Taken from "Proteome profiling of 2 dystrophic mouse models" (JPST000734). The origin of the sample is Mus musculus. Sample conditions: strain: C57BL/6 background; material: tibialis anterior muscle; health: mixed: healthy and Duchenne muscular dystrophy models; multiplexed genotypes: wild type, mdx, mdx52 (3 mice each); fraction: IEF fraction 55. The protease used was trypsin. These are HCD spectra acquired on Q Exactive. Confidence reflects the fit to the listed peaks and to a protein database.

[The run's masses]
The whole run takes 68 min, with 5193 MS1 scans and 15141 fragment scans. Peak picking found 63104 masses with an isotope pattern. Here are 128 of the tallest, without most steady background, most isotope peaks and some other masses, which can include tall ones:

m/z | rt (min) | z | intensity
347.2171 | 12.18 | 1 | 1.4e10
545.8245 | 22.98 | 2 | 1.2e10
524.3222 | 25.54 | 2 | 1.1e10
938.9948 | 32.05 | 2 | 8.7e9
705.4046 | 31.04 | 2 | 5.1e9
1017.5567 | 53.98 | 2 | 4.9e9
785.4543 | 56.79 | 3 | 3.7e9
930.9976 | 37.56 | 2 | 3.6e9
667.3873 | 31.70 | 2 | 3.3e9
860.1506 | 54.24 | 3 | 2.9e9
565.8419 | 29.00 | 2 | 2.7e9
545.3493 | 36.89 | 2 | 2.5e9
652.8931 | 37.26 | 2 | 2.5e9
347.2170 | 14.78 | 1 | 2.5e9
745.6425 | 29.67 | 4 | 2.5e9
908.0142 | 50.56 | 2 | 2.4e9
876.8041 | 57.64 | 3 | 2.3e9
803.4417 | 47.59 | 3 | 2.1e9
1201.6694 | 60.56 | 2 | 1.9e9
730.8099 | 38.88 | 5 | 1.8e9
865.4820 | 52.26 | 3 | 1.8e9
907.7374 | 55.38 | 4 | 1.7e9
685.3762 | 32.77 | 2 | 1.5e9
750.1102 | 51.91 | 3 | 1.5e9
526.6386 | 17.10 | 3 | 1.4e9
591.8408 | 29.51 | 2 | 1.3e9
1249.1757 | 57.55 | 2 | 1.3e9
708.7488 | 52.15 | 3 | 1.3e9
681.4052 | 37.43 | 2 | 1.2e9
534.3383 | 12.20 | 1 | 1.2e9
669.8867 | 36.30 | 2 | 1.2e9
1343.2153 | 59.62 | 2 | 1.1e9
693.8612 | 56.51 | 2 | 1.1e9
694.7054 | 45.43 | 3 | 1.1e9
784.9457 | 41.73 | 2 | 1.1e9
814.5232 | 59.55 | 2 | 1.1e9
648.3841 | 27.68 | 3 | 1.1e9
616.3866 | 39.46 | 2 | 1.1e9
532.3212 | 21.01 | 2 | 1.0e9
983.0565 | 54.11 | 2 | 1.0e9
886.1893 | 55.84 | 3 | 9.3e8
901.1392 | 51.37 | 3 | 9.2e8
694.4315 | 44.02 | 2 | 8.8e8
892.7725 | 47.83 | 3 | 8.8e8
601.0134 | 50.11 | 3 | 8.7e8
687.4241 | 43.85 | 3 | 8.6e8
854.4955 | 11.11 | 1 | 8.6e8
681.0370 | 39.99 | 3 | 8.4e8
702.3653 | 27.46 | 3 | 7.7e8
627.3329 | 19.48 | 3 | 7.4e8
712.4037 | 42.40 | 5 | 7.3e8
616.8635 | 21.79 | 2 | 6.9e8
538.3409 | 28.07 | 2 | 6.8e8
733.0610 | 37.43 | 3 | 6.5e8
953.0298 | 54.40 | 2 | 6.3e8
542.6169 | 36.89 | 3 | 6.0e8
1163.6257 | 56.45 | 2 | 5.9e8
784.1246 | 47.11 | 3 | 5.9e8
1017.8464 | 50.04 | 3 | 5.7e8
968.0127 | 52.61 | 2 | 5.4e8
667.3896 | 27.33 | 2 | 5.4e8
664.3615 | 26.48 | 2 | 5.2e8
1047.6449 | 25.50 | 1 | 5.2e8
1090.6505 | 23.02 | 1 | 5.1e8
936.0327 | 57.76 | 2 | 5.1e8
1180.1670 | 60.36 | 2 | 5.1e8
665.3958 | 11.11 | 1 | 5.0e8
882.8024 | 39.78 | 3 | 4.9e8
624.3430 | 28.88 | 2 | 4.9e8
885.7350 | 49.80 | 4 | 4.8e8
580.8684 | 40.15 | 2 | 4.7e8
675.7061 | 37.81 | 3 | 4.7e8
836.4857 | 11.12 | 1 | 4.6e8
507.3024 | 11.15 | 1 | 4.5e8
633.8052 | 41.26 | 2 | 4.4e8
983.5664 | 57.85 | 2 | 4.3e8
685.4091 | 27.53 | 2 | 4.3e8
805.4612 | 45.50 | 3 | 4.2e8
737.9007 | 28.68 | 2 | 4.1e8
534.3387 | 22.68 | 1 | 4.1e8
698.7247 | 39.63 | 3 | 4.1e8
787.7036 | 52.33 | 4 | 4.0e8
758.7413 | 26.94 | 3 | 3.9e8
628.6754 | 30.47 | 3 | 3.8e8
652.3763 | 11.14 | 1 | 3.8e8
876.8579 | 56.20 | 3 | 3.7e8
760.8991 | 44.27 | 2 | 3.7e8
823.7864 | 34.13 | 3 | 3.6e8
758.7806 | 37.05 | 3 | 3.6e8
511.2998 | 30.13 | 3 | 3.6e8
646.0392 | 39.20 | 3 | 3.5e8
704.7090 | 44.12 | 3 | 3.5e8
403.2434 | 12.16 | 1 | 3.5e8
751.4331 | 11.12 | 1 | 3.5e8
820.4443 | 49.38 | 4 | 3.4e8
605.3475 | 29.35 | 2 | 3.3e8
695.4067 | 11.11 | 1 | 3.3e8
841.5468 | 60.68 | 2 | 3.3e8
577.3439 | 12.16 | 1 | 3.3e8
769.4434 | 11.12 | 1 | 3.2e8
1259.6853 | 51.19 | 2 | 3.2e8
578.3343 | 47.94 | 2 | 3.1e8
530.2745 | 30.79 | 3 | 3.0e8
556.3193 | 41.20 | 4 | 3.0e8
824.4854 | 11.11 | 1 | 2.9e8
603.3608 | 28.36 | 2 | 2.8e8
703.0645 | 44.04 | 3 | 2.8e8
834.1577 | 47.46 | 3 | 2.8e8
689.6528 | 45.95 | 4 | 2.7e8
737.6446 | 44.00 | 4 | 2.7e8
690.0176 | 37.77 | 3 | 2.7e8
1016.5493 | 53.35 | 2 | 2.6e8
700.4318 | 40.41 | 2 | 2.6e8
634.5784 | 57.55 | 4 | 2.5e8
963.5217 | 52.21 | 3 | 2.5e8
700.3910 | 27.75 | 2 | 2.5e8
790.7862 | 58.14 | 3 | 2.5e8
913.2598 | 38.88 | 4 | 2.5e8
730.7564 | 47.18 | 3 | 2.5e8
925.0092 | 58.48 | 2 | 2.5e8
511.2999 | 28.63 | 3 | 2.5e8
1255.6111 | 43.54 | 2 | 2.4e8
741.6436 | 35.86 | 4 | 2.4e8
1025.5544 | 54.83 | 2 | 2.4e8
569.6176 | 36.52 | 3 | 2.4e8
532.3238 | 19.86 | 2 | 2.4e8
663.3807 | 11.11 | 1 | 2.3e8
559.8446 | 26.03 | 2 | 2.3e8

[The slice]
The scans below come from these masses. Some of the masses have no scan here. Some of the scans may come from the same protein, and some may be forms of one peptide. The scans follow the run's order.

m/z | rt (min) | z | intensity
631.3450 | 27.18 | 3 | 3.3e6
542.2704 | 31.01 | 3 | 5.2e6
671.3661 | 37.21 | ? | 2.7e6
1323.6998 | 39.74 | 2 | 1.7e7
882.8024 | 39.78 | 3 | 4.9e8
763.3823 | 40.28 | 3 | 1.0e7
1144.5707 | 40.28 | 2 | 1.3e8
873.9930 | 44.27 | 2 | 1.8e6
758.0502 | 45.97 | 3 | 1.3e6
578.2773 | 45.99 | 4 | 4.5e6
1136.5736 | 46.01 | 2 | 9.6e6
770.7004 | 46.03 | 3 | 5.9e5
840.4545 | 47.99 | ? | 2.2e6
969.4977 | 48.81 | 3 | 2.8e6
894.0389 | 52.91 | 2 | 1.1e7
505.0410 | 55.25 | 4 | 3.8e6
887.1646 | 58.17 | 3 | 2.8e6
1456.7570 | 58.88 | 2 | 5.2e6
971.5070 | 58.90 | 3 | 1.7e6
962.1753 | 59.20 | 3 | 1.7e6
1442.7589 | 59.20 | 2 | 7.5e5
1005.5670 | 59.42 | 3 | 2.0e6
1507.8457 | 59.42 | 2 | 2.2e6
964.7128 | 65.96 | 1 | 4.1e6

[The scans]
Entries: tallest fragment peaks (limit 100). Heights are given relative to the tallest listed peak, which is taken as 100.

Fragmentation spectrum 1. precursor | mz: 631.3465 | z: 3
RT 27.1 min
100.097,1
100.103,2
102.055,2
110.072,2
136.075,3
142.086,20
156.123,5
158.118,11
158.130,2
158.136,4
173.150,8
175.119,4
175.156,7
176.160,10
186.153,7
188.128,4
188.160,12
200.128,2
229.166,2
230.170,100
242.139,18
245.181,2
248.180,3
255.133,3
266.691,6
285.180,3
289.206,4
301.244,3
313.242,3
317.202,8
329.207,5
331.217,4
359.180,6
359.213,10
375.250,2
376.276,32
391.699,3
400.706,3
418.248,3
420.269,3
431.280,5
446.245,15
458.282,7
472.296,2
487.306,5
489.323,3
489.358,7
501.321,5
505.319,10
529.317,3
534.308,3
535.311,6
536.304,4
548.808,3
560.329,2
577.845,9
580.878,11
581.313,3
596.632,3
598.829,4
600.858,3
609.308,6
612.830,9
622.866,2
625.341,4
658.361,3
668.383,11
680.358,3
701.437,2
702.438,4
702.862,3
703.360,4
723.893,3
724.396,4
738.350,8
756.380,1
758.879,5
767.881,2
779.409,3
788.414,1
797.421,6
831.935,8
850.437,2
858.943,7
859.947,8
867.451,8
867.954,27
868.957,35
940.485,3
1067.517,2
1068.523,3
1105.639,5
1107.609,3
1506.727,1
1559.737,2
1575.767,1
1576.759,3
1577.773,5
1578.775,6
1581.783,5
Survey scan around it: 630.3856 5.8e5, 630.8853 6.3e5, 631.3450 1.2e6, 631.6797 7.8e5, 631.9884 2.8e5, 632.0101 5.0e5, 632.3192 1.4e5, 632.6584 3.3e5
Leading candidate: [TMT6plex]-SEYEK[TMT6plex]EYEK[TMT6plex] [confident, 99%]
Source protein: Titin (Ttn, A2ASS6)
Identified fragments:
- y_1, 376.28
- y_2, 505.32
- y_3, 668.38
- y_4, 797.42
- y_5++, 577.85
- y_7++, 723.89
- y_8++, 788.41
- b_1, 317.20
- b_2, 446.25
- b_3, 609.31
- b_4, 738.35
- b_6++, 612.83
- b_8++, 758.88
- y_2-H2O, 487.31
- y_4-H2O, 779.41
- a_1, 289.21
- a_2, 418.25
- a_3, 581.31
- precursor-H2O+++, 625.34
- imm E, 102.06
- imm Y, 136.08
- cleaved tag, 230.17
- y_7++ M+1, 724.40

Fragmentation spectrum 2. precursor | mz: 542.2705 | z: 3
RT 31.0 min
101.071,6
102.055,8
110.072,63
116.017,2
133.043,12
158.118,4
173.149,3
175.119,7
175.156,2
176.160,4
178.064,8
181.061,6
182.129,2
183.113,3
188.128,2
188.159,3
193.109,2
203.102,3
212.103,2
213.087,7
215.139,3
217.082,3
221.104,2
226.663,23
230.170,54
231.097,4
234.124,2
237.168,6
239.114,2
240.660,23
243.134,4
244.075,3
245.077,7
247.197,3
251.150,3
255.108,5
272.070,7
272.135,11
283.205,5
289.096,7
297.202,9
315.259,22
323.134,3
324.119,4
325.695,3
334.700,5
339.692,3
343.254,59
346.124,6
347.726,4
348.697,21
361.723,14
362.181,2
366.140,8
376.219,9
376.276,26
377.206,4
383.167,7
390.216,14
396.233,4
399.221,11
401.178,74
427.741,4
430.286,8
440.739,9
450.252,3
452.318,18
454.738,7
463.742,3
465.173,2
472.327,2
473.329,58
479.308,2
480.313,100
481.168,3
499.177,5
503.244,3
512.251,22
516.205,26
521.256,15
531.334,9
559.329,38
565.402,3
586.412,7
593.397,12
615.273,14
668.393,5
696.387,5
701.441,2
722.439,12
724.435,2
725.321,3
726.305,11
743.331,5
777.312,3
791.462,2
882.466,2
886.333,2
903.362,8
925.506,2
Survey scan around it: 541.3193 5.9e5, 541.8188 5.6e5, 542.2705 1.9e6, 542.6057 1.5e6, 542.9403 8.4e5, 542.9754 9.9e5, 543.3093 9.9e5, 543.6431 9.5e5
Leading candidate: [TMT6plex]-IHLEC[Carbamidomethyl]QVDED[Dehydrated]R [probable, 90%]
Source protein: Titin (Ttn, A2ASS6)
Identified fragments:
- y_1, 175.12
- y_2, 272.14
- y_3, 401.18
- y_4, 516.21
- y_5, 615.27
- y_6, 743.33
- y_7, 903.36
- b_1, 343.25
- b_2, 480.31
- b_2++, 240.66
- b_3, 593.40
- b_3++, 297.20
- b_4, 722.44
- b_4++, 361.72
- b_5, 882.47
- y_2-NH3, 255.11
- y_3-H2O, 383.17
- y_4-NH3, 499.18
- y_6-H2O, 725.32
- y_6-NH3, 726.31
- y_7-NH3, 886.33
- a_1, 315.26
- a_2, 452.32
- a_3, 565.40
- int(LE-CO), 215.14
- int(DE-CO), 217.08
- int(LE), 243.13
- int(DE), 245.08
- int(HL), 251.15
- int(C[Carbamidomethyl]Q), 289.10
- imm Q, 101.07
- imm E, 102.06
- imm H, 110.07
- imm C(cam), 133.04
- cleaved tag, 230.17

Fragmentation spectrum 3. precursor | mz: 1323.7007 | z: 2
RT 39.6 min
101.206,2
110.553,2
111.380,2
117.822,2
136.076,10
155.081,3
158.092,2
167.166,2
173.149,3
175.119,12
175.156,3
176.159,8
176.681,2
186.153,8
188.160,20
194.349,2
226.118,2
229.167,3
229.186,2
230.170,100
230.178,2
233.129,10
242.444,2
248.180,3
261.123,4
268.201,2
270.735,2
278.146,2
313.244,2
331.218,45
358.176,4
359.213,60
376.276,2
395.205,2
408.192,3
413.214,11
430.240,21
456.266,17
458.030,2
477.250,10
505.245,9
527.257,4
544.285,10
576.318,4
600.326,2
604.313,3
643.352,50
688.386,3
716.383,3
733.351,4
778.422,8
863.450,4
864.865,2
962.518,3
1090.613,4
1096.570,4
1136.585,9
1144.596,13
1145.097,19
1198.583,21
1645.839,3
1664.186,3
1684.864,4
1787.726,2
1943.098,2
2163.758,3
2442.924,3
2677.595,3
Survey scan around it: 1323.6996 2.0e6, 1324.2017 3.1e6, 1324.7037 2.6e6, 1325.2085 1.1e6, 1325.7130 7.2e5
Leading candidate: [TMT6plex]-EPPYFVEK[TMT6plex]PQSQDVNPGTR [confident, 99%]
Source protein: Titin (Ttn, A2ASS6)
Identified fragments:
- y_1, 175.12
- y_4, 430.24
- y_5, 544.29
- y_6, 643.35
- y_11, 1198.58
- y_12++, 778.42
- y_18++, 1144.60
- b_1, 359.21
- b_2, 456.27
- b_4, 716.38
- b_5, 863.45
- b_6, 962.52
- y_1-NH3, 158.09
- y_4-NH3, 413.21
- y_5-NH3, 527.26
- a_1, 331.22
- a_4, 688.39
- int(PG), 155.08
- int(PQ), 226.12
- int(PY-CO), 233.13
- int(PY), 261.12
- int(PPY), 358.18
- int(PYF), 408.19
- int(PPYF), 505.25
- int(PPYFV), 604.31
- int(PPYFVE), 733.35
- imm Y, 136.08
- cleaved tag, 230.17
- y_18++ M+1, 1145.10

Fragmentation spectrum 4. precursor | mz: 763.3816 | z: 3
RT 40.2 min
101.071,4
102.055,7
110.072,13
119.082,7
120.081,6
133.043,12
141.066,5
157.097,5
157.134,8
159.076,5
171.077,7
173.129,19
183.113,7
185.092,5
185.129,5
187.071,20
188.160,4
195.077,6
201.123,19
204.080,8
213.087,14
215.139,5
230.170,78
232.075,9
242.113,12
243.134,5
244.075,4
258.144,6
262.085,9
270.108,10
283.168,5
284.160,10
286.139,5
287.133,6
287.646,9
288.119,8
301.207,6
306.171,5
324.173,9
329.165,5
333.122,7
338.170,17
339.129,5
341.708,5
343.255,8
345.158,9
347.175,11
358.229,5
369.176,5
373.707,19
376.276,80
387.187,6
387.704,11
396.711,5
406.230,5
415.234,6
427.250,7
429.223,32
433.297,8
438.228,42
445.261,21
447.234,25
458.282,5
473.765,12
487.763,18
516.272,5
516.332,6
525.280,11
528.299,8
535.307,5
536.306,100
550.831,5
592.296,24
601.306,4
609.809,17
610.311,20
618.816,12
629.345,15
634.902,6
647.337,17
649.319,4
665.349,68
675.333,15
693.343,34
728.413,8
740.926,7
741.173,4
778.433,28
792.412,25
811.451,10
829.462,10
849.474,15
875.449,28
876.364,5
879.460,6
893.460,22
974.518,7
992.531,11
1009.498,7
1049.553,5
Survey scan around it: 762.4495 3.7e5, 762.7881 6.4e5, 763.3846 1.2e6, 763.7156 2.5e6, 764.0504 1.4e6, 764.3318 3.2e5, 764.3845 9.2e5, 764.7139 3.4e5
Leading candidate: [TMT6plex]-AGSM[Oxidation]TVTVGETC[Carbamidomethyl]ALEC[Carbamidomethyl]K[TMT6plex] [confident, 99%]
Source protein: Titin (Ttn, A2ASS6)
Identified fragments:
- y_1, 376.28
- y_2, 536.31
- y_3, 665.35
- y_4, 778.43
- y_5, 849.47
- y_6, 1009.50
- b_1, 301.21
- b_2, 358.23
- b_3, 445.26
- b_4, 592.30
- b_5, 693.34
- b_6, 792.41
- b_7, 893.46
- b_8, 992.53
- b_9, 1049.55
- y_3-H2O, 647.34
- y_3-H2O++, 324.17
- b_3-H2O, 427.25
- b_4-CH4SO, 528.30
- b_5-CH4SO, 629.35
- b_5-H2O, 675.33
- b_6-CH4SO, 728.41
- b_7-CH4SO, 829.46
- b_7-H2O, 875.45
- b_8-H2O, 974.52
- int(TVG), 258.14
- int(GET-H2O), 270.11
- int(VGE), 286.14
- int(GET), 288.12
- int(TC[Carbamidomethyl]A), 333.12
- int(C[Carbamidomethyl]AL), 345.16
- int(TVGE), 387.19
- imm E, 102.06
- imm C(cam), 133.04
- cleaved tag, 230.17

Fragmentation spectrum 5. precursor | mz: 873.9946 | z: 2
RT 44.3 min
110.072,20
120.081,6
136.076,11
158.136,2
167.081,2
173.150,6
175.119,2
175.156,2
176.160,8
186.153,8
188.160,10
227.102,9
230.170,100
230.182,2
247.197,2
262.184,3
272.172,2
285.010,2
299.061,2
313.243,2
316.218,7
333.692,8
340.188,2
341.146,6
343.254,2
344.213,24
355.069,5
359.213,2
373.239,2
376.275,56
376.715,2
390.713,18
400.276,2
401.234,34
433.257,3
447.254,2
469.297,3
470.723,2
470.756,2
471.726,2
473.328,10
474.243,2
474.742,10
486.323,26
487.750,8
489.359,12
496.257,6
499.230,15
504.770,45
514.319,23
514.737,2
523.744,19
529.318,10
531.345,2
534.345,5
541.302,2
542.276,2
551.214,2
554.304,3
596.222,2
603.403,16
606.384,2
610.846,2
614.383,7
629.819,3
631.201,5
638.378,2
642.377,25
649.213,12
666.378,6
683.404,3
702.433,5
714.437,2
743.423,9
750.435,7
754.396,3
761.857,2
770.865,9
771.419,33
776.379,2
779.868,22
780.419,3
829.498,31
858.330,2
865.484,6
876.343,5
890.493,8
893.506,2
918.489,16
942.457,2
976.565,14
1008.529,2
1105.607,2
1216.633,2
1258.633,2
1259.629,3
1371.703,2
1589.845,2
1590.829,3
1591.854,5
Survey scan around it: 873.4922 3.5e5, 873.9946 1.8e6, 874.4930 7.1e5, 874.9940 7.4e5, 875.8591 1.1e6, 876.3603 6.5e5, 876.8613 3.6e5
Leading candidate: [TMT6plex]-NGIQEFPENIK[TMT6plex] [confident, 99%]
Source protein: Erbin (Erbin, Q80TH2)
Identified fragments:
- y_1, 376.28
- y_2, 489.36
- y_3, 603.40
- y_5, 829.50
- y_6, 976.57
- y_7, 1105.61
- b_1, 344.21
- b_2, 401.23
- b_3, 514.32
- b_4, 642.38
- b_5, 771.42
- b_6, 918.49
- b_9, 1258.63
- b_10, 1371.70
- y_4-H2O, 714.44
- y_8-NH3, 1216.63
- b_5-NH3, 754.40
- a_1, 316.22
- a_2, 373.24
- a_3, 486.32
- a_4, 614.38
- a_5, 743.42
- a_6, 890.49
- precursor-NH3++, 865.48
- int(PEN), 341.15
- imm F, 120.08
- cleaved tag, 230.17
- b_9 M+1, 1259.63

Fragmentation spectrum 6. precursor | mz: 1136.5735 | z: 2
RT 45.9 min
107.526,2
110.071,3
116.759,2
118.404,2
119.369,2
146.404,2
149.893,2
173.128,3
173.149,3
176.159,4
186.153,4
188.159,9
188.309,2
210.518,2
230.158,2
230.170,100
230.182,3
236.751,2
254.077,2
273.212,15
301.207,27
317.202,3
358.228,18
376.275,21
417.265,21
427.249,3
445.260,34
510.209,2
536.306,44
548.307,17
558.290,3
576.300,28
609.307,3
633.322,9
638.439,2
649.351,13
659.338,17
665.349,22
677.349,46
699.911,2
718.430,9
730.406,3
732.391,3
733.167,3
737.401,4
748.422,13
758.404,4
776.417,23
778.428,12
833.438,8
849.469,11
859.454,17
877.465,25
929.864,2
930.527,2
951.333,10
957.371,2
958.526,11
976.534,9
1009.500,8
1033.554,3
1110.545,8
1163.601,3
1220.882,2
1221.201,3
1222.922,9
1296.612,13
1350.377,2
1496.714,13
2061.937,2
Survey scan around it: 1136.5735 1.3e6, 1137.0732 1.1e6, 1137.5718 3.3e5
Relative to scan 4, the neutral mass is about 15.99 Da lighter. Shared peaks include scan 4's b_2, b_3, y_1, y_2, y_3, y_4, y_5 and y_6. Shifted by that mass: scan 4's b_4 to 576.30, b_5 to 677.35, b_6 to 776.42, b_7 to 877.47, b_8 to 976.53.
Leading candidate: [TMT6plex]-AGSMTVTVGETC[Carbamidomethyl]ALEC[Carbamidomethyl]K[TMT6plex] [confident, 99%]
Source protein: Titin (Ttn, A2ASS6)
Identified fragments:
- y_1, 376.28
- y_2, 536.31
- y_3, 665.35
- y_4, 778.43
- y_5, 849.47
- y_6, 1009.50
- y_7, 1110.55
- y_9, 1296.61
- b_1, 301.21
- b_2, 358.23
- b_3, 445.26
- b_4, 576.30
- b_5, 677.35
- b_6, 776.42
- b_7, 877.47
- b_8, 976.53
- b_9, 1033.55
- b_3-H2O, 427.25
- b_4-H2O, 558.29
- b_5-H2O, 659.34
- b_6-H2O, 758.40
- b_7-H2O, 859.45
- b_8-H2O, 958.53
- a_1, 273.21
- a_3, 417.27
- a_4, 548.31
- a_5, 649.35
- a_6, 748.42
- cleaved tag, 230.17

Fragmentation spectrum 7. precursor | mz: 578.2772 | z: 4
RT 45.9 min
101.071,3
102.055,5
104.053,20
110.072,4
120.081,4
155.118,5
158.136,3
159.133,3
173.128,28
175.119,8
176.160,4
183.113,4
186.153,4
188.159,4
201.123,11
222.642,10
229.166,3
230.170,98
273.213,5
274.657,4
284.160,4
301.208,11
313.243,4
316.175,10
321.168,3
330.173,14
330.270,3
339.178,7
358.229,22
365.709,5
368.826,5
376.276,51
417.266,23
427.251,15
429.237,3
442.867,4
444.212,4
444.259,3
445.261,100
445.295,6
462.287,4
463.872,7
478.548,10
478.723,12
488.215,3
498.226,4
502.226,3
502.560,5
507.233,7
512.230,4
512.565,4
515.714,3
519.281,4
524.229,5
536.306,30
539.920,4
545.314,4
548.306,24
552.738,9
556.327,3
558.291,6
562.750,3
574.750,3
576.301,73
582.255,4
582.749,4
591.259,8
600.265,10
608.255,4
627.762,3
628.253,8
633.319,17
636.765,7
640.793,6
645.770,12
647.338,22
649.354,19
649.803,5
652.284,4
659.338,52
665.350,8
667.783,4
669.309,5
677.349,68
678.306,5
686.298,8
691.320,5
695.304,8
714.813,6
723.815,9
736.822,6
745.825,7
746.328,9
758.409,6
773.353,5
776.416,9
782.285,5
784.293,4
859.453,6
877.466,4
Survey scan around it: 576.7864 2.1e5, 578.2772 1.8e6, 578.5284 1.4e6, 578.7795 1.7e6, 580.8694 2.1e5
Against scan 6, the neutral mass is about 37.95 Da heavier. The peaks in common include that scan's b_2, b_3, b_4, b_5, b_6, b_7, y_1 and y_2.
Leading candidate: [TMT6plex]-AGSMTVTVGETC[Carbamidomethyl]ALEC[Carbamidomethyl]K[TMT6plex], carrying a calcium ion in place of two protons (+37.947 Da) at an undetermined site [probable, 90%]
Source protein: Titin (Ttn, A2ASS6)
Identified fragments:
- y_1, 376.28
- y_2, 536.31
- y_5++, 444.21
- y_6++, 524.23
- y_7++, 574.75
- y_9++, 667.78
- b_1, 301.21
- b_2, 358.23
- b_3, 445.26
- b_4, 576.30
- b_5, 677.35
- b_6, 776.42
- b_7, 877.47
- y_2-NH3, 519.28
- y_6-NH3++, 515.71
- b_3-H2O, 427.25
- b_4-H2O, 558.29
- b_5-H2O, 659.34
- b_6-H2O, 758.41
- b_7-H2O, 859.45
- a_1, 273.21
- a_3, 417.27
- a_4, 548.31
- a_5, 649.35
- int(TV-CO), 173.13
- int(TV-H2O), 183.11
- int(TV), 201.12
- imm E, 102.06
- imm M, 104.05
- cleaved tag, 230.17

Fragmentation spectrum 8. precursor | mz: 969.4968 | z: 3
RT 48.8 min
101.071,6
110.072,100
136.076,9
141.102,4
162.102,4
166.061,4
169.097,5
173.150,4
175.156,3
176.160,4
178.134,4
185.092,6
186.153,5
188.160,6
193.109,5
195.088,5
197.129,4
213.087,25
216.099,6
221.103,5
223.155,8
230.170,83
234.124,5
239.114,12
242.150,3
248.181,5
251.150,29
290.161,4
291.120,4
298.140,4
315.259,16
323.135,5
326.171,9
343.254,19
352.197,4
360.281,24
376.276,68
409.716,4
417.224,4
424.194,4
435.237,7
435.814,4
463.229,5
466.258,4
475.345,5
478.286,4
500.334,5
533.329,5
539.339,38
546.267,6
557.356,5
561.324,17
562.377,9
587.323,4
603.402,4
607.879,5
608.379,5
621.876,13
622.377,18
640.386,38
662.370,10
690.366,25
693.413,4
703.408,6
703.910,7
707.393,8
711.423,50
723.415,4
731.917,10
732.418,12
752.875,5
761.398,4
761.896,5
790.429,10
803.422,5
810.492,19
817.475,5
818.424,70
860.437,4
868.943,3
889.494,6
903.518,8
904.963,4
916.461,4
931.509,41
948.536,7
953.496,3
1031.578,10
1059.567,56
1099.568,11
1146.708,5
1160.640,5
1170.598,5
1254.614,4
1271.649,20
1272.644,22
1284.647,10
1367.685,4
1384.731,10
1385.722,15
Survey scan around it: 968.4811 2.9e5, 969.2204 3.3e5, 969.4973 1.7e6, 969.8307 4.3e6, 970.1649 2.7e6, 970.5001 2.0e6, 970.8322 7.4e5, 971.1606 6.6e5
Leading candidate: [TMT6plex]-IW[Dioxidation]EQIQPDLHTNAEC[Carbamidomethyl]VATYK[TMT6plex] [probable, 90%]
Source protein: Aminoacyl tRNA synthase complex-interacting multifunctional protein 1 (Aimp1, P31230)
Identified fragments:
- y_1, 376.28
- y_2, 539.34
- y_3, 640.39
- y_4, 711.42
- y_5, 810.49
- y_7, 1099.57
- y_8, 1170.60
- y_9, 1284.65
- b_1, 343.25
- b_2, 561.32
- b_3, 690.37
- b_4, 818.42
- b_5, 931.51
- b_6, 1059.57
- b_8, 1271.65
- b_9, 1384.73
- b_10++, 761.40
- b_12++, 868.94
- y_3-H2O, 622.38
- y_4-H2O, 693.41
- y_6-NH3, 953.50
- b_8-NH3, 1254.61
- b_12-NH3++, 860.44
- a_1, 315.26
- a_2, 533.33
- a_3, 662.37
- a_4, 790.43
- a_5, 903.52
- a_6, 1031.58
- int(PD-CO), 185.09
- int(PD), 213.09
- int(TN), 216.10
- int(HT-H2O), 221.10
- int(LH-CO), 223.16
- int(HT), 239.11
- int(QI), 242.15
- int(LH), 251.15
- int(PDL), 326.17
- int(LHT), 352.20
- int(HTNA), 424.19
- int(PDLH), 463.23
- imm Q, 101.07
- imm H, 110.07
- imm Y, 136.08
- cleaved tag, 230.17
- b_10++ M+1, 761.90
- b_8 M+1, 1272.64

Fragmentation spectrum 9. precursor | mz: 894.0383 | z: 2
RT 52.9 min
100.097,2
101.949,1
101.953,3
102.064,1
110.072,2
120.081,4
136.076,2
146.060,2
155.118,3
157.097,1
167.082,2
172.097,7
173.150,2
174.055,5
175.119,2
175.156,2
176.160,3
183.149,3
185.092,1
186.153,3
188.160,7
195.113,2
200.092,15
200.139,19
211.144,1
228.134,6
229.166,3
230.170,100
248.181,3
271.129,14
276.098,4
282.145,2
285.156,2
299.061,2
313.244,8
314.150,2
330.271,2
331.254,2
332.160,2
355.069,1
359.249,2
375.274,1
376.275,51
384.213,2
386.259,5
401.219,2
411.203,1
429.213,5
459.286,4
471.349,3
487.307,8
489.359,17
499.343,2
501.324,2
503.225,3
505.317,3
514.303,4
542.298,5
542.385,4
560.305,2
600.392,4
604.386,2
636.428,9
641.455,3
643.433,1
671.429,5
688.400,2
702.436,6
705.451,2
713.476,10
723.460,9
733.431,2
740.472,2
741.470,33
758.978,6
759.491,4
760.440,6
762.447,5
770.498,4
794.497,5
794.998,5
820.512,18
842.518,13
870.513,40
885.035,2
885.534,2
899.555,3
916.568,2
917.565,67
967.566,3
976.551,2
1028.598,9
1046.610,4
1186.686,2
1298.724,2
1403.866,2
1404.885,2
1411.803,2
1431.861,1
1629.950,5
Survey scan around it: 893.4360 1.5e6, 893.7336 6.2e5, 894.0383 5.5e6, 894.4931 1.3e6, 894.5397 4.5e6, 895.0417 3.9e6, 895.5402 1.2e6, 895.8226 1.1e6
Leading candidate: [TMT6plex]-VALK[Succinyl]EPPSFIK[TMT6plex] [probable, 90%]
Source protein: Titin (Ttn, A2ASS6)
Identified fragments:
- y_1, 376.28
- y_2, 489.36
- y_3, 636.43
- y_4, 723.46
- y_5, 820.51
- y_6, 917.57
- y_6++, 459.29
- y_7, 1046.61
- b_4, 741.47
- b_5, 870.51
- b_6, 967.57
- b_9, 1298.72
- b_10, 1411.80
- y_1-NH3, 359.25
- y_2-H2O, 471.35
- y_4-H2O, 705.45
- y_6-H2O, 899.56
- y_7-H2O, 1028.60
- a_4, 713.48
- a_5, 842.52
- precursor-H2O++, 885.04
- precursor-NH3++, 885.53
- int(PS-CO), 157.10
- int(PS-H2O), 167.08
- int(PS), 185.09
- int(PP), 195.11
- int(PPS), 282.15
- int(PSF-H2O), 314.15
- int(PSF), 332.16
- int(PPSF), 429.21
- int(PPSFI), 542.30
- imm F, 120.08
- cleaved tag, 230.17

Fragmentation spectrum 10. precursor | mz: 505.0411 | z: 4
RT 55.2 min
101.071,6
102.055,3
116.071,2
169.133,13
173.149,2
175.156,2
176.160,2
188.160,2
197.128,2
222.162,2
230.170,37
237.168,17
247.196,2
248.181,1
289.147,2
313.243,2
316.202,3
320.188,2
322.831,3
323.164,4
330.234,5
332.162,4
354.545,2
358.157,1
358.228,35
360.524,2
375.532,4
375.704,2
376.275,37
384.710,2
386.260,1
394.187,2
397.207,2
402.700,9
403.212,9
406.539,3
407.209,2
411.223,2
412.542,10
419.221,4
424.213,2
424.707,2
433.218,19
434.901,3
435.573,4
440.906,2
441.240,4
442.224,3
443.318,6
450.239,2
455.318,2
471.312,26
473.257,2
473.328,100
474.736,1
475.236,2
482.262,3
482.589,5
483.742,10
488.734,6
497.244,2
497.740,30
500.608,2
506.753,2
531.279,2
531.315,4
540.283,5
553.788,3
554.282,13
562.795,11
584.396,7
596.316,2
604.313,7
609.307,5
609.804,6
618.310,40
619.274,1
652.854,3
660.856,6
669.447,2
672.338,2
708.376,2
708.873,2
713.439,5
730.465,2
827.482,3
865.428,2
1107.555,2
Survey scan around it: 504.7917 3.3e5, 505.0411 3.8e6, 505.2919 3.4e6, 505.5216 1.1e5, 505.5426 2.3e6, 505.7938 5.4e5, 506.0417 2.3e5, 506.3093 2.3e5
Leading candidate: [TMT6plex]-QILENELQIPVPK[TMT6plex] with a calcium ion in place of two protons (+37.947 Da); the site is not settled [probable, 90%]
Source protein: FAS-associated factor 1 (Faf1, P54731)
Identified fragments:
- y_1, 376.28
- y_2, 473.33
- y_2++, 237.17
- y_4, 669.45
- y_9++, 652.85
- b_1, 358.23
- b_2, 471.31
- b_3, 584.40
- b_4, 713.44
- b_5, 827.48
- b_7, 1107.56
- y_2-H2O, 455.32
- y_10-H2O++, 708.38
- a_1, 330.23
- a_2, 443.32
- int(PV-CO), 169.13
- int(PV), 197.13
- imm Q, 101.07
- imm E, 102.06
- cleaved tag, 230.17
- y_10-H2O++ M+1, 708.87

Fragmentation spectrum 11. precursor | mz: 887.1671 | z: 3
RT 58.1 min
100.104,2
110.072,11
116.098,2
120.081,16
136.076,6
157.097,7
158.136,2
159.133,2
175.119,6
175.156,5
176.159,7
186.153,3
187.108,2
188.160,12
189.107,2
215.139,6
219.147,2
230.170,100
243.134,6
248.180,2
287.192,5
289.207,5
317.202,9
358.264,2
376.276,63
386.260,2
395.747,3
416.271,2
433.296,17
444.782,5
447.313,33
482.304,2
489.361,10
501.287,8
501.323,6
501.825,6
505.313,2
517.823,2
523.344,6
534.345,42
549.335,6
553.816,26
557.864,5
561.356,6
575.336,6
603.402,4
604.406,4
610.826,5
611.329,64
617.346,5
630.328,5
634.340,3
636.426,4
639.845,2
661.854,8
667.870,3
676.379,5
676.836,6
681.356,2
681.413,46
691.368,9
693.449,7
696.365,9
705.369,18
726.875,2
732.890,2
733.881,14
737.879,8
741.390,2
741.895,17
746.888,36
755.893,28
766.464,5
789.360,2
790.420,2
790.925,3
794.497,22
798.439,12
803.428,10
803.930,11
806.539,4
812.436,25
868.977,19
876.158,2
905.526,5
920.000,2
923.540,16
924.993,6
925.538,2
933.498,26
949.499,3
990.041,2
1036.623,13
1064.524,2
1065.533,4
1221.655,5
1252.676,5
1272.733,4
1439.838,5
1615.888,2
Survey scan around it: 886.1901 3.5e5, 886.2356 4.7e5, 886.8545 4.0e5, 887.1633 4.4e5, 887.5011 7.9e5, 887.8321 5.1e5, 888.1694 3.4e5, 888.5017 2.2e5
Leading candidate: [TMT6plex]-SVW[Dioxidation]K[TMT6plex]DDTSTILELFSAK[TMT6plex] [probable, 90%]
Source protein: Titin (Ttn, A2ASS6)
Identified fragments:
- y_1, 376.28
- y_2, 447.31
- y_3, 534.35
- y_4, 681.41
- y_5, 794.50
- y_6, 923.54
- y_7, 1036.62
- b_1, 317.20
- b_2, 416.27
- b_3, 634.34
- b_5++, 553.82
- b_6, 1221.66
- b_6++, 611.33
- b_7++, 661.85
- b_8++, 705.37
- b_9++, 755.89
- b_10++, 812.44
- b_11++, 868.98
- b_12++, 933.50
- b_13++, 990.04
- y_1-H2O, 358.26
- y_6-H2O, 905.53
- b_8-H2O++, 696.37
- b_9-H2O++, 746.89
- b_10-H2O++, 803.43
- b_10-NH3++, 803.93
- b_12-NH3++, 924.99
- a_1, 289.21
- int(TI), 215.14
- int(LE), 243.13
- imm F, 120.08
- cleaved tag, 230.17

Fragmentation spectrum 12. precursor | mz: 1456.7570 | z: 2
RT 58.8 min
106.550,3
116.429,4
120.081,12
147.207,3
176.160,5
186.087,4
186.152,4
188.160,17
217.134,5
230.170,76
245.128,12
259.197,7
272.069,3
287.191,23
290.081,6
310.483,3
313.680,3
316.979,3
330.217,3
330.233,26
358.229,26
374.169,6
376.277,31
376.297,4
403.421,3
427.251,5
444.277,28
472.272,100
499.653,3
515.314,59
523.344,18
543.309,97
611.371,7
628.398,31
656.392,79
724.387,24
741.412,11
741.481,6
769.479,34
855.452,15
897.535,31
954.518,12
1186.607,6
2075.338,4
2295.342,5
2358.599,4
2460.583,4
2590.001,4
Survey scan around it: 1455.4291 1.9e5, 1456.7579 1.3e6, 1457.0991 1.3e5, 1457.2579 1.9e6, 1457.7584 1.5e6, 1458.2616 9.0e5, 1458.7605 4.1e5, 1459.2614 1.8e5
Leading candidate: [TMT6plex]-GANALLQC[Carbamidomethyl]EIAGTGPFEVNW[Dioxidation]FK[TMT6plex] [probable, 90%]
Source protein: Titin (Ttn, A2ASS6)
Identified fragments:
- y_1, 376.28
- y_2, 523.34
- y_3, 741.41
- y_4, 855.45
- y_5, 954.52
- b_1, 287.19
- b_2, 358.23
- b_3, 472.27
- b_4, 543.31
- b_5, 656.39
- b_6, 769.48
- b_7, 897.54
- b_9, 1186.61
- y_3-NH3, 724.39
- a_1, 259.20
- a_2, 330.23
- a_3, 444.28
- a_4, 515.31
- a_5, 628.40
- a_6, 741.48
- int(AN), 186.09
- int(PF-CO), 217.13
- int(PF), 245.13
- int(C[Carbamidomethyl]E-H2O), 272.07
- int(C[Carbamidomethyl]E), 290.08
- int(PFE), 374.17
- imm F, 120.08
- cleaved tag, 230.17

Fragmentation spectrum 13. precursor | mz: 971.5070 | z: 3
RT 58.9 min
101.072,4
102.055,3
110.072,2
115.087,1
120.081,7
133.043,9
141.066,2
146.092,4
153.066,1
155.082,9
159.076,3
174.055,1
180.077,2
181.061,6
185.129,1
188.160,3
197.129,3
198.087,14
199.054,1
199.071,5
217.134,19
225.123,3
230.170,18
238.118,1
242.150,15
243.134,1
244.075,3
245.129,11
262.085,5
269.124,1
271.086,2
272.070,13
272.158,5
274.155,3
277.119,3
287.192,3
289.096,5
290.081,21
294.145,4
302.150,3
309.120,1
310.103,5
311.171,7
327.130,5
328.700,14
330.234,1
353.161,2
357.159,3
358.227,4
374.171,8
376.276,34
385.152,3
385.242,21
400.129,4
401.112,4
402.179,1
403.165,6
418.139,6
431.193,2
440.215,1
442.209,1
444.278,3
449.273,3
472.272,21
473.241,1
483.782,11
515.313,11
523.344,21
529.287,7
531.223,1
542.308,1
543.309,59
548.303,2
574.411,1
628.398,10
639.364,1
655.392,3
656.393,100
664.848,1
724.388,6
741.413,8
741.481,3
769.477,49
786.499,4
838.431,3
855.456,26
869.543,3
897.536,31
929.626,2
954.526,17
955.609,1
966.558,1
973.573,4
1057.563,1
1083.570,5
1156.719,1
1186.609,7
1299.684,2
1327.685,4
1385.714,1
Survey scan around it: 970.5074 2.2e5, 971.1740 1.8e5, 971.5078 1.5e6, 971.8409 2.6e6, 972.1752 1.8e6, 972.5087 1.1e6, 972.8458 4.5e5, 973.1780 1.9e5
Same neutral mass as scan 12, at another charge and at about the same time. Shared peaks include scan 12's b_6, b_7, b_9, y_1, y_2, y_3, y_4 and y_5.
Leading candidate: [TMT6plex]-GANALLQC[Carbamidomethyl]EIAGTGPFEVNW[Dioxidation]FK[TMT6plex] [probable, 90%]
Source protein: Titin (Ttn, A2ASS6)
Identified fragments:
- y_1, 376.28
- y_2, 523.34
- y_3, 741.41
- y_4, 855.46
- y_5, 954.53
- y_6, 1083.57
- y_8, 1327.69
- b_1, 287.19
- b_2, 358.23
- b_3, 472.27
- b_4, 543.31
- b_5, 656.39
- b_6, 769.48
- b_7, 897.54
- b_8, 1057.56
- b_9, 1186.61
- b_10, 1299.68
- y_3-NH3, 724.39
- y_4-NH3, 838.43
- b_5-NH3, 639.36
- a_2, 330.23
- a_3, 444.28
- a_4, 515.31
- a_5, 628.40
- a_6, 741.48
- a_7, 869.54
- int(GT-H2O), 141.07
- int(GP), 155.08
- int(GT), 159.08
- int(AL), 185.13
- int(PF-CO), 217.13
- int(EI-H2O), 225.12
- int(LQ), 242.15
- int(EI), 243.13
- int(PF), 245.13
- int(C[Carbamidomethyl]E-CO), 262.09
- int(C[Carbamidomethyl]E-H2O), 272.07
- int(FE), 277.12
- int(QC[Carbamidomethyl]), 289.10
- int(C[Carbamidomethyl]E), 290.08
- int(GPF), 302.15
- int(PFE), 374.17
- int(C[Carbamidomethyl]EI-H2O), 385.15
- int(QC[Carbamidomethyl]E-H2O), 400.13
- int(LQC[Carbamidomethyl]), 402.18
- int(C[Carbamidomethyl]EI), 403.17
- int(QC[Carbamidomethyl]E), 418.14
- int(GPFE), 431.19
- int(PFEV), 473.24
- int(LQC[Carbamidomethyl]E), 531.22
- imm Q, 101.07
- imm E, 102.06
- imm F, 120.08
- imm C(cam), 133.04
- cleaved tag, 230.17

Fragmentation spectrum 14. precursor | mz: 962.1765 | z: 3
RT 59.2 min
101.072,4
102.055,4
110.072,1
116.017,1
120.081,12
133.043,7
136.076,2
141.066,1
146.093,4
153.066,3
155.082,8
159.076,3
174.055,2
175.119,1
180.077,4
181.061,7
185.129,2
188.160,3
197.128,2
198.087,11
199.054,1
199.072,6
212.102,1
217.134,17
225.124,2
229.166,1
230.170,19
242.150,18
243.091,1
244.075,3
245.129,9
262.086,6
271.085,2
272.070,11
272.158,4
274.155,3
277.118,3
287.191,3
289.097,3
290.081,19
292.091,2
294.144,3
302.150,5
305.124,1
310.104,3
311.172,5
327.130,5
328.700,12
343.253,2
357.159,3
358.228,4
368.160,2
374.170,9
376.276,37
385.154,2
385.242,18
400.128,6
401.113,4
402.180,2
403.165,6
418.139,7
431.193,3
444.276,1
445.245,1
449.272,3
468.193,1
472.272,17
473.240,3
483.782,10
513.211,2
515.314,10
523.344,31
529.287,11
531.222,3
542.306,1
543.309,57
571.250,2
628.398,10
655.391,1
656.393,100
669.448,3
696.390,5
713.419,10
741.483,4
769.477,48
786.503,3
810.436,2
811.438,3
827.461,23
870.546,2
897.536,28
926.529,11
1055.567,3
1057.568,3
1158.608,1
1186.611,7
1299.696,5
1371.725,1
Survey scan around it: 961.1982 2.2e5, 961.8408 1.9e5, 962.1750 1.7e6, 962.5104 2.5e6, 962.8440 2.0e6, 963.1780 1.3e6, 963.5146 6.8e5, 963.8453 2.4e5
Relative to scan 13, this peptide measures about 27.99 Da lighter. Shared peaks include that scan's b_5, b_6, b_7, b_8, b_9, b_10, y_1 and y_2. Shifted by that mass: that scan's y_3 to 713.42, y_4 to 827.46, y_5 to 926.53, y_6 to 1055.57.
Leading candidate: [TMT6plex]-GANALLQC[Carbamidomethyl]EIAGTGPFEVNW[Trp->Kynurenin]FK[TMT6plex] [probable, 90%]
Source protein: Titin (Ttn, A2ASS6)
Identified fragments:
- y_1, 376.28
- y_2, 523.34
- y_3, 713.42
- y_4, 827.46
- y_5, 926.53
- y_6, 1055.57
- b_1, 287.19
- b_2, 358.23
- b_3, 472.27
- b_4, 543.31
- b_5, 656.39
- b_6, 769.48
- b_7, 897.54
- b_8, 1057.57
- b_9, 1186.61
- b_10, 1299.70
- y_3-NH3, 696.39
- y_4-NH3, 810.44
- a_3, 444.28
- a_4, 515.31
- a_5, 628.40
- a_6, 741.48
- a_9, 1158.61
- int(GT-H2O), 141.07
- int(GP), 155.08
- int(GT), 159.08
- int(AL), 185.13
- int(PF-CO), 217.13
- int(LQ), 242.15
- int(PF), 245.13
- int(C[Carbamidomethyl]E-CO), 262.09
- int(C[Carbamidomethyl]E-H2O), 272.07
- int(FE), 277.12
- int(QC[Carbamidomethyl]), 289.10
- int(C[Carbamidomethyl]E), 290.08
- int(GPF), 302.15
- int(NW[Trp->Kynurenin]), 305.12
- int(PFE), 374.17
- int(C[Carbamidomethyl]EI-H2O), 385.15
- int(QC[Carbamidomethyl]E-H2O), 400.13
- int(LQC[Carbamidomethyl]), 402.18
- int(C[Carbamidomethyl]EI), 403.17
- int(QC[Carbamidomethyl]E), 418.14
- int(GPFE), 431.19
- int(PFEV), 473.24
- int(LQC[Carbamidomethyl]E), 531.22
- imm Q, 101.07
- imm E, 102.06
- imm F, 120.08
- imm C(cam), 133.04
- cleaved tag, 230.17

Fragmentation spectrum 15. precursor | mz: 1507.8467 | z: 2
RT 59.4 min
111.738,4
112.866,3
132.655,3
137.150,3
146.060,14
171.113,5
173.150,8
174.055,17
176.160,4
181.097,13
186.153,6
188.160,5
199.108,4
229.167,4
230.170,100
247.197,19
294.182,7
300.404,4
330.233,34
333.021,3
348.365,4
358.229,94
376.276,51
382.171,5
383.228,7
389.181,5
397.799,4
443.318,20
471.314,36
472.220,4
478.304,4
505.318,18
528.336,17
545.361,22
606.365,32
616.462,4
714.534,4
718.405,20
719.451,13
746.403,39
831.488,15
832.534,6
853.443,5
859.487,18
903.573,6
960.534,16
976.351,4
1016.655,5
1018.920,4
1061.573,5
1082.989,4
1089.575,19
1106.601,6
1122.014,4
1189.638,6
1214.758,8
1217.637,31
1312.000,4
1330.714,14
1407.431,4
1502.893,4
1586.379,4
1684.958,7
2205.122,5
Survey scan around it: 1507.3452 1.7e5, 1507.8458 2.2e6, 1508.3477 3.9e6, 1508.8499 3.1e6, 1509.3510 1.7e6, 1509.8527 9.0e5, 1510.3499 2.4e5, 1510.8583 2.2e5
Leading candidate: [TMT6plex]-QIGW[Dioxidation]LTEQLPSGGTAPTLALLTEK[TMT6plex] [probable, 90%]
Source protein: Alpha-1-syntrophin (Snta1, Q61234)
Identified fragments:
- y_1, 376.28
- y_2, 505.32
- y_3, 606.37
- y_4, 719.45
- y_5, 832.53
- y_6, 903.57
- y_7, 1016.66
- y_9, 1214.76
- y_15, 1684.96
- b_1, 358.23
- b_2, 471.31
- b_3, 528.34
- b_4, 746.40
- b_5, 859.49
- b_6, 960.53
- b_7, 1089.58
- b_8, 1217.64
- b_9, 1330.71
- a_1, 330.23
- a_2, 443.32
- a_4, 718.41
- a_5, 831.49
- a_8, 1189.64
- int(IG), 171.11
- int(PT-H2O), 181.10
- int(PT), 199.11
- int(APTL), 383.23
- int(IGW[Dioxidation]), 389.18
- cleaved tag, 230.17

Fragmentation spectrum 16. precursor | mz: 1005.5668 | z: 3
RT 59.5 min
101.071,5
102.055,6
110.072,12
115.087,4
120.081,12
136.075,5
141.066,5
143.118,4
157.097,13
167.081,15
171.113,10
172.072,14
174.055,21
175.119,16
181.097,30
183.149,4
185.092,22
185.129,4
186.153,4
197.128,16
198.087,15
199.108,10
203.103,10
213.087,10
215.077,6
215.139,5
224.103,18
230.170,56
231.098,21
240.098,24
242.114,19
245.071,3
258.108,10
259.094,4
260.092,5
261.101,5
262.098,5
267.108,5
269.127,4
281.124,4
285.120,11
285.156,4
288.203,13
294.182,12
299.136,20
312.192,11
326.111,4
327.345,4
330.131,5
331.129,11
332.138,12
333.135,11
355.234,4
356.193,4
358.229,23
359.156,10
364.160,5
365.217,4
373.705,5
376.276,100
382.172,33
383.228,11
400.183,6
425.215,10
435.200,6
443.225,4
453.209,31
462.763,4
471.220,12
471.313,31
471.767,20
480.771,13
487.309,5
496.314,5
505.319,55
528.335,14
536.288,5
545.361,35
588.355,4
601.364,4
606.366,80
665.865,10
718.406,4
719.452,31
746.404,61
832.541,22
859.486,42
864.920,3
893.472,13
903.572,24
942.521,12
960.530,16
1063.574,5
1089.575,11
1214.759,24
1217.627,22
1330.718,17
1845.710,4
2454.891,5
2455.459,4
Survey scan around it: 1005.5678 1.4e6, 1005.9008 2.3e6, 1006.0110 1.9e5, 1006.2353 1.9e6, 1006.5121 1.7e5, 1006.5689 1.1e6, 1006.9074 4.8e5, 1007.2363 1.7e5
The same neutral mass as scan 15, at another charge and at about the same time. Recurring here: that scan's b_9, y_1, y_2, y_3, y_4, y_5, y_6 and y_9.
Leading candidate: [TMT6plex]-QIGW[Dioxidation]LTEQLPSGGTAPTLALLTEK[TMT6plex] [probable, 90%]
Source protein: Alpha-1-syntrophin (Snta1, Q61234)
Identified fragments:
- y_1, 376.28
- y_2, 505.32
- y_3, 606.37
- y_4, 719.45
- y_5, 832.54
- y_6, 903.57
- y_9, 1214.76
- b_1, 358.23
- b_2, 471.31
- b_3, 528.34
- b_4, 746.40
- b_5, 859.49
- b_6, 960.53
- b_7, 1089.58
- b_8, 1217.63
- b_9, 1330.72
- y_2-H2O, 487.31
- y_3-H2O, 588.36
- b_6-H2O, 942.52
- a_4, 718.41
- int(IG-CO), 143.12
- int(PS-CO), 157.10
- int(PS-H2O), 167.08
- int(IG), 171.11
- int(PT-H2O), 181.10
- int(PS), 185.09
- int(LA), 185.13
- int(LT-H2O), 197.13
- int(PT), 199.11
- int(TE-CO), 203.10
- int(TE-H2O), 213.09
- int(LT), 215.14
- int(PSG-H2O), 224.10
- int(TE), 231.10
- int(EQ-H2O), 240.10
- int(PSG), 242.11
- int(EQ), 258.11
- int(PTL-H2O), 294.18
- int(PSGG), 299.14
- int(PTL), 312.19
- int(TEQ), 359.16
- int(APTL), 383.23
- int(PSGGT), 400.18
- int(PSGGTA), 471.22
- int(PTLAL), 496.31
- imm Q, 101.07
- imm E, 102.06
- cleaved tag, 230.17

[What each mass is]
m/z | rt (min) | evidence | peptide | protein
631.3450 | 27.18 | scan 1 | [TMT6plex]-SEYEK[TMT6plex]EYEK[TMT6plex] | Ttn
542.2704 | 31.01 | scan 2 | [TMT6plex]-IHLEC[Carbamidomethyl]QVDED[Dehydrated]R | Ttn
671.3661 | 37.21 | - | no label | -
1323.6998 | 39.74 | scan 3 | [TMT6plex]-EPPYFVEK[TMT6plex]PQSQDVNPGTR | Ttn
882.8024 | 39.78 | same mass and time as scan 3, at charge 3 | [TMT6plex]-EPPYFVEK[TMT6plex]PQSQDVNPGTR | Ttn
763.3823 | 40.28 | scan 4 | [TMT6plex]-AGSM[Oxidation]TVTVGETC[Carbamidomethyl]ALEC[Carbamidomethyl]K[TMT6plex] | Ttn
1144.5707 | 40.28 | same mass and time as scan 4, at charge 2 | [TMT6plex]-AGSM[Oxidation]TVTVGETC[Carbamidomethyl]ALEC[Carbamidomethyl]K[TMT6plex] | Ttn
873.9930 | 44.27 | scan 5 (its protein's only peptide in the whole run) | [TMT6plex]-NGIQEFPENIK[TMT6plex] | Erbin (rests on one peptide)
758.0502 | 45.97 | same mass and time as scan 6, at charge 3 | [TMT6plex]-AGSMTVTVGETC[Carbamidomethyl]ALEC[Carbamidomethyl]K[TMT6plex] | Ttn
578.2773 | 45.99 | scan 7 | [TMT6plex]-AGSMTVTVGETC[Carbamidomethyl]ALEC[Carbamidomethyl]K[TMT6plex] with a calcium ion in place of two protons (+37.947 Da) (unlocalised) | Ttn
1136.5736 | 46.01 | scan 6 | [TMT6plex]-AGSMTVTVGETC[Carbamidomethyl]ALEC[Carbamidomethyl]K[TMT6plex] | Ttn
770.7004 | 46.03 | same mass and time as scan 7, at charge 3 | [TMT6plex]-AGSMTVTVGETC[Carbamidomethyl]ALEC[Carbamidomethyl]K[TMT6plex] with a calcium ion in place of two protons (+37.947 Da); the site is not settled | Ttn
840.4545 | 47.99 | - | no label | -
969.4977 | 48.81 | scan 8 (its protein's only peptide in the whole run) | [TMT6plex]-IW[Dioxidation]EQIQPDLHTNAEC[Carbamidomethyl]VATYK[TMT6plex] | Aimp1 (rests on one peptide)
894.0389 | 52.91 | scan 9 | [TMT6plex]-VALK[Succinyl]EPPSFIK[TMT6plex] | Ttn
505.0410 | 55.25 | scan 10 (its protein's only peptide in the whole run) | [TMT6plex]-QILENELQIPVPK[TMT6plex] with a calcium ion in place of two protons (+37.947 Da) (unlocalised) | Faf1 (rests on one peptide)
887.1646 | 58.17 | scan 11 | [TMT6plex]-SVW[Dioxidation]K[TMT6plex]DDTSTILELFSAK[TMT6plex] | Ttn
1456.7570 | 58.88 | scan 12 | [TMT6plex]-GANALLQC[Carbamidomethyl]EIAGTGPFEVNW[Dioxidation]FK[TMT6plex] | Ttn
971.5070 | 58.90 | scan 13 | [TMT6plex]-GANALLQC[Carbamidomethyl]EIAGTGPFEVNW[Dioxidation]FK[TMT6plex] | Ttn
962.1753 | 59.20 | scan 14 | [TMT6plex]-GANALLQC[Carbamidomethyl]EIAGTGPFEVNW[Trp->Kynurenin]FK[TMT6plex] | Ttn
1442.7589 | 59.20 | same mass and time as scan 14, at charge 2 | [TMT6plex]-GANALLQC[Carbamidomethyl]EIAGTGPFEVNW[Trp->Kynurenin]FK[TMT6plex] | Ttn
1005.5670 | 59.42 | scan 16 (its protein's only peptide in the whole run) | [TMT6plex]-QIGW[Dioxidation]LTEQLPSGGTAPTLALLTEK[TMT6plex] | Snta1 (rests on one peptide)
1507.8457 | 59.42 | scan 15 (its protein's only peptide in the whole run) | [TMT6plex]-QIGW[Dioxidation]LTEQLPSGGTAPTLALLTEK[TMT6plex] | Snta1 (rests on one peptide)
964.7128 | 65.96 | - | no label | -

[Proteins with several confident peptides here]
- Scans 1, 2, 3, 4, 6, 7, 9, 11, 12, 13 and 14: 7 peptides of Titin (Ttn, A2ASS6). These scans cover residues 1214-1222, 4549-4559, 4733-4754, 5654-5672, 5703-5719, 5930-5940 and 6598-6614 of its 35213 residues.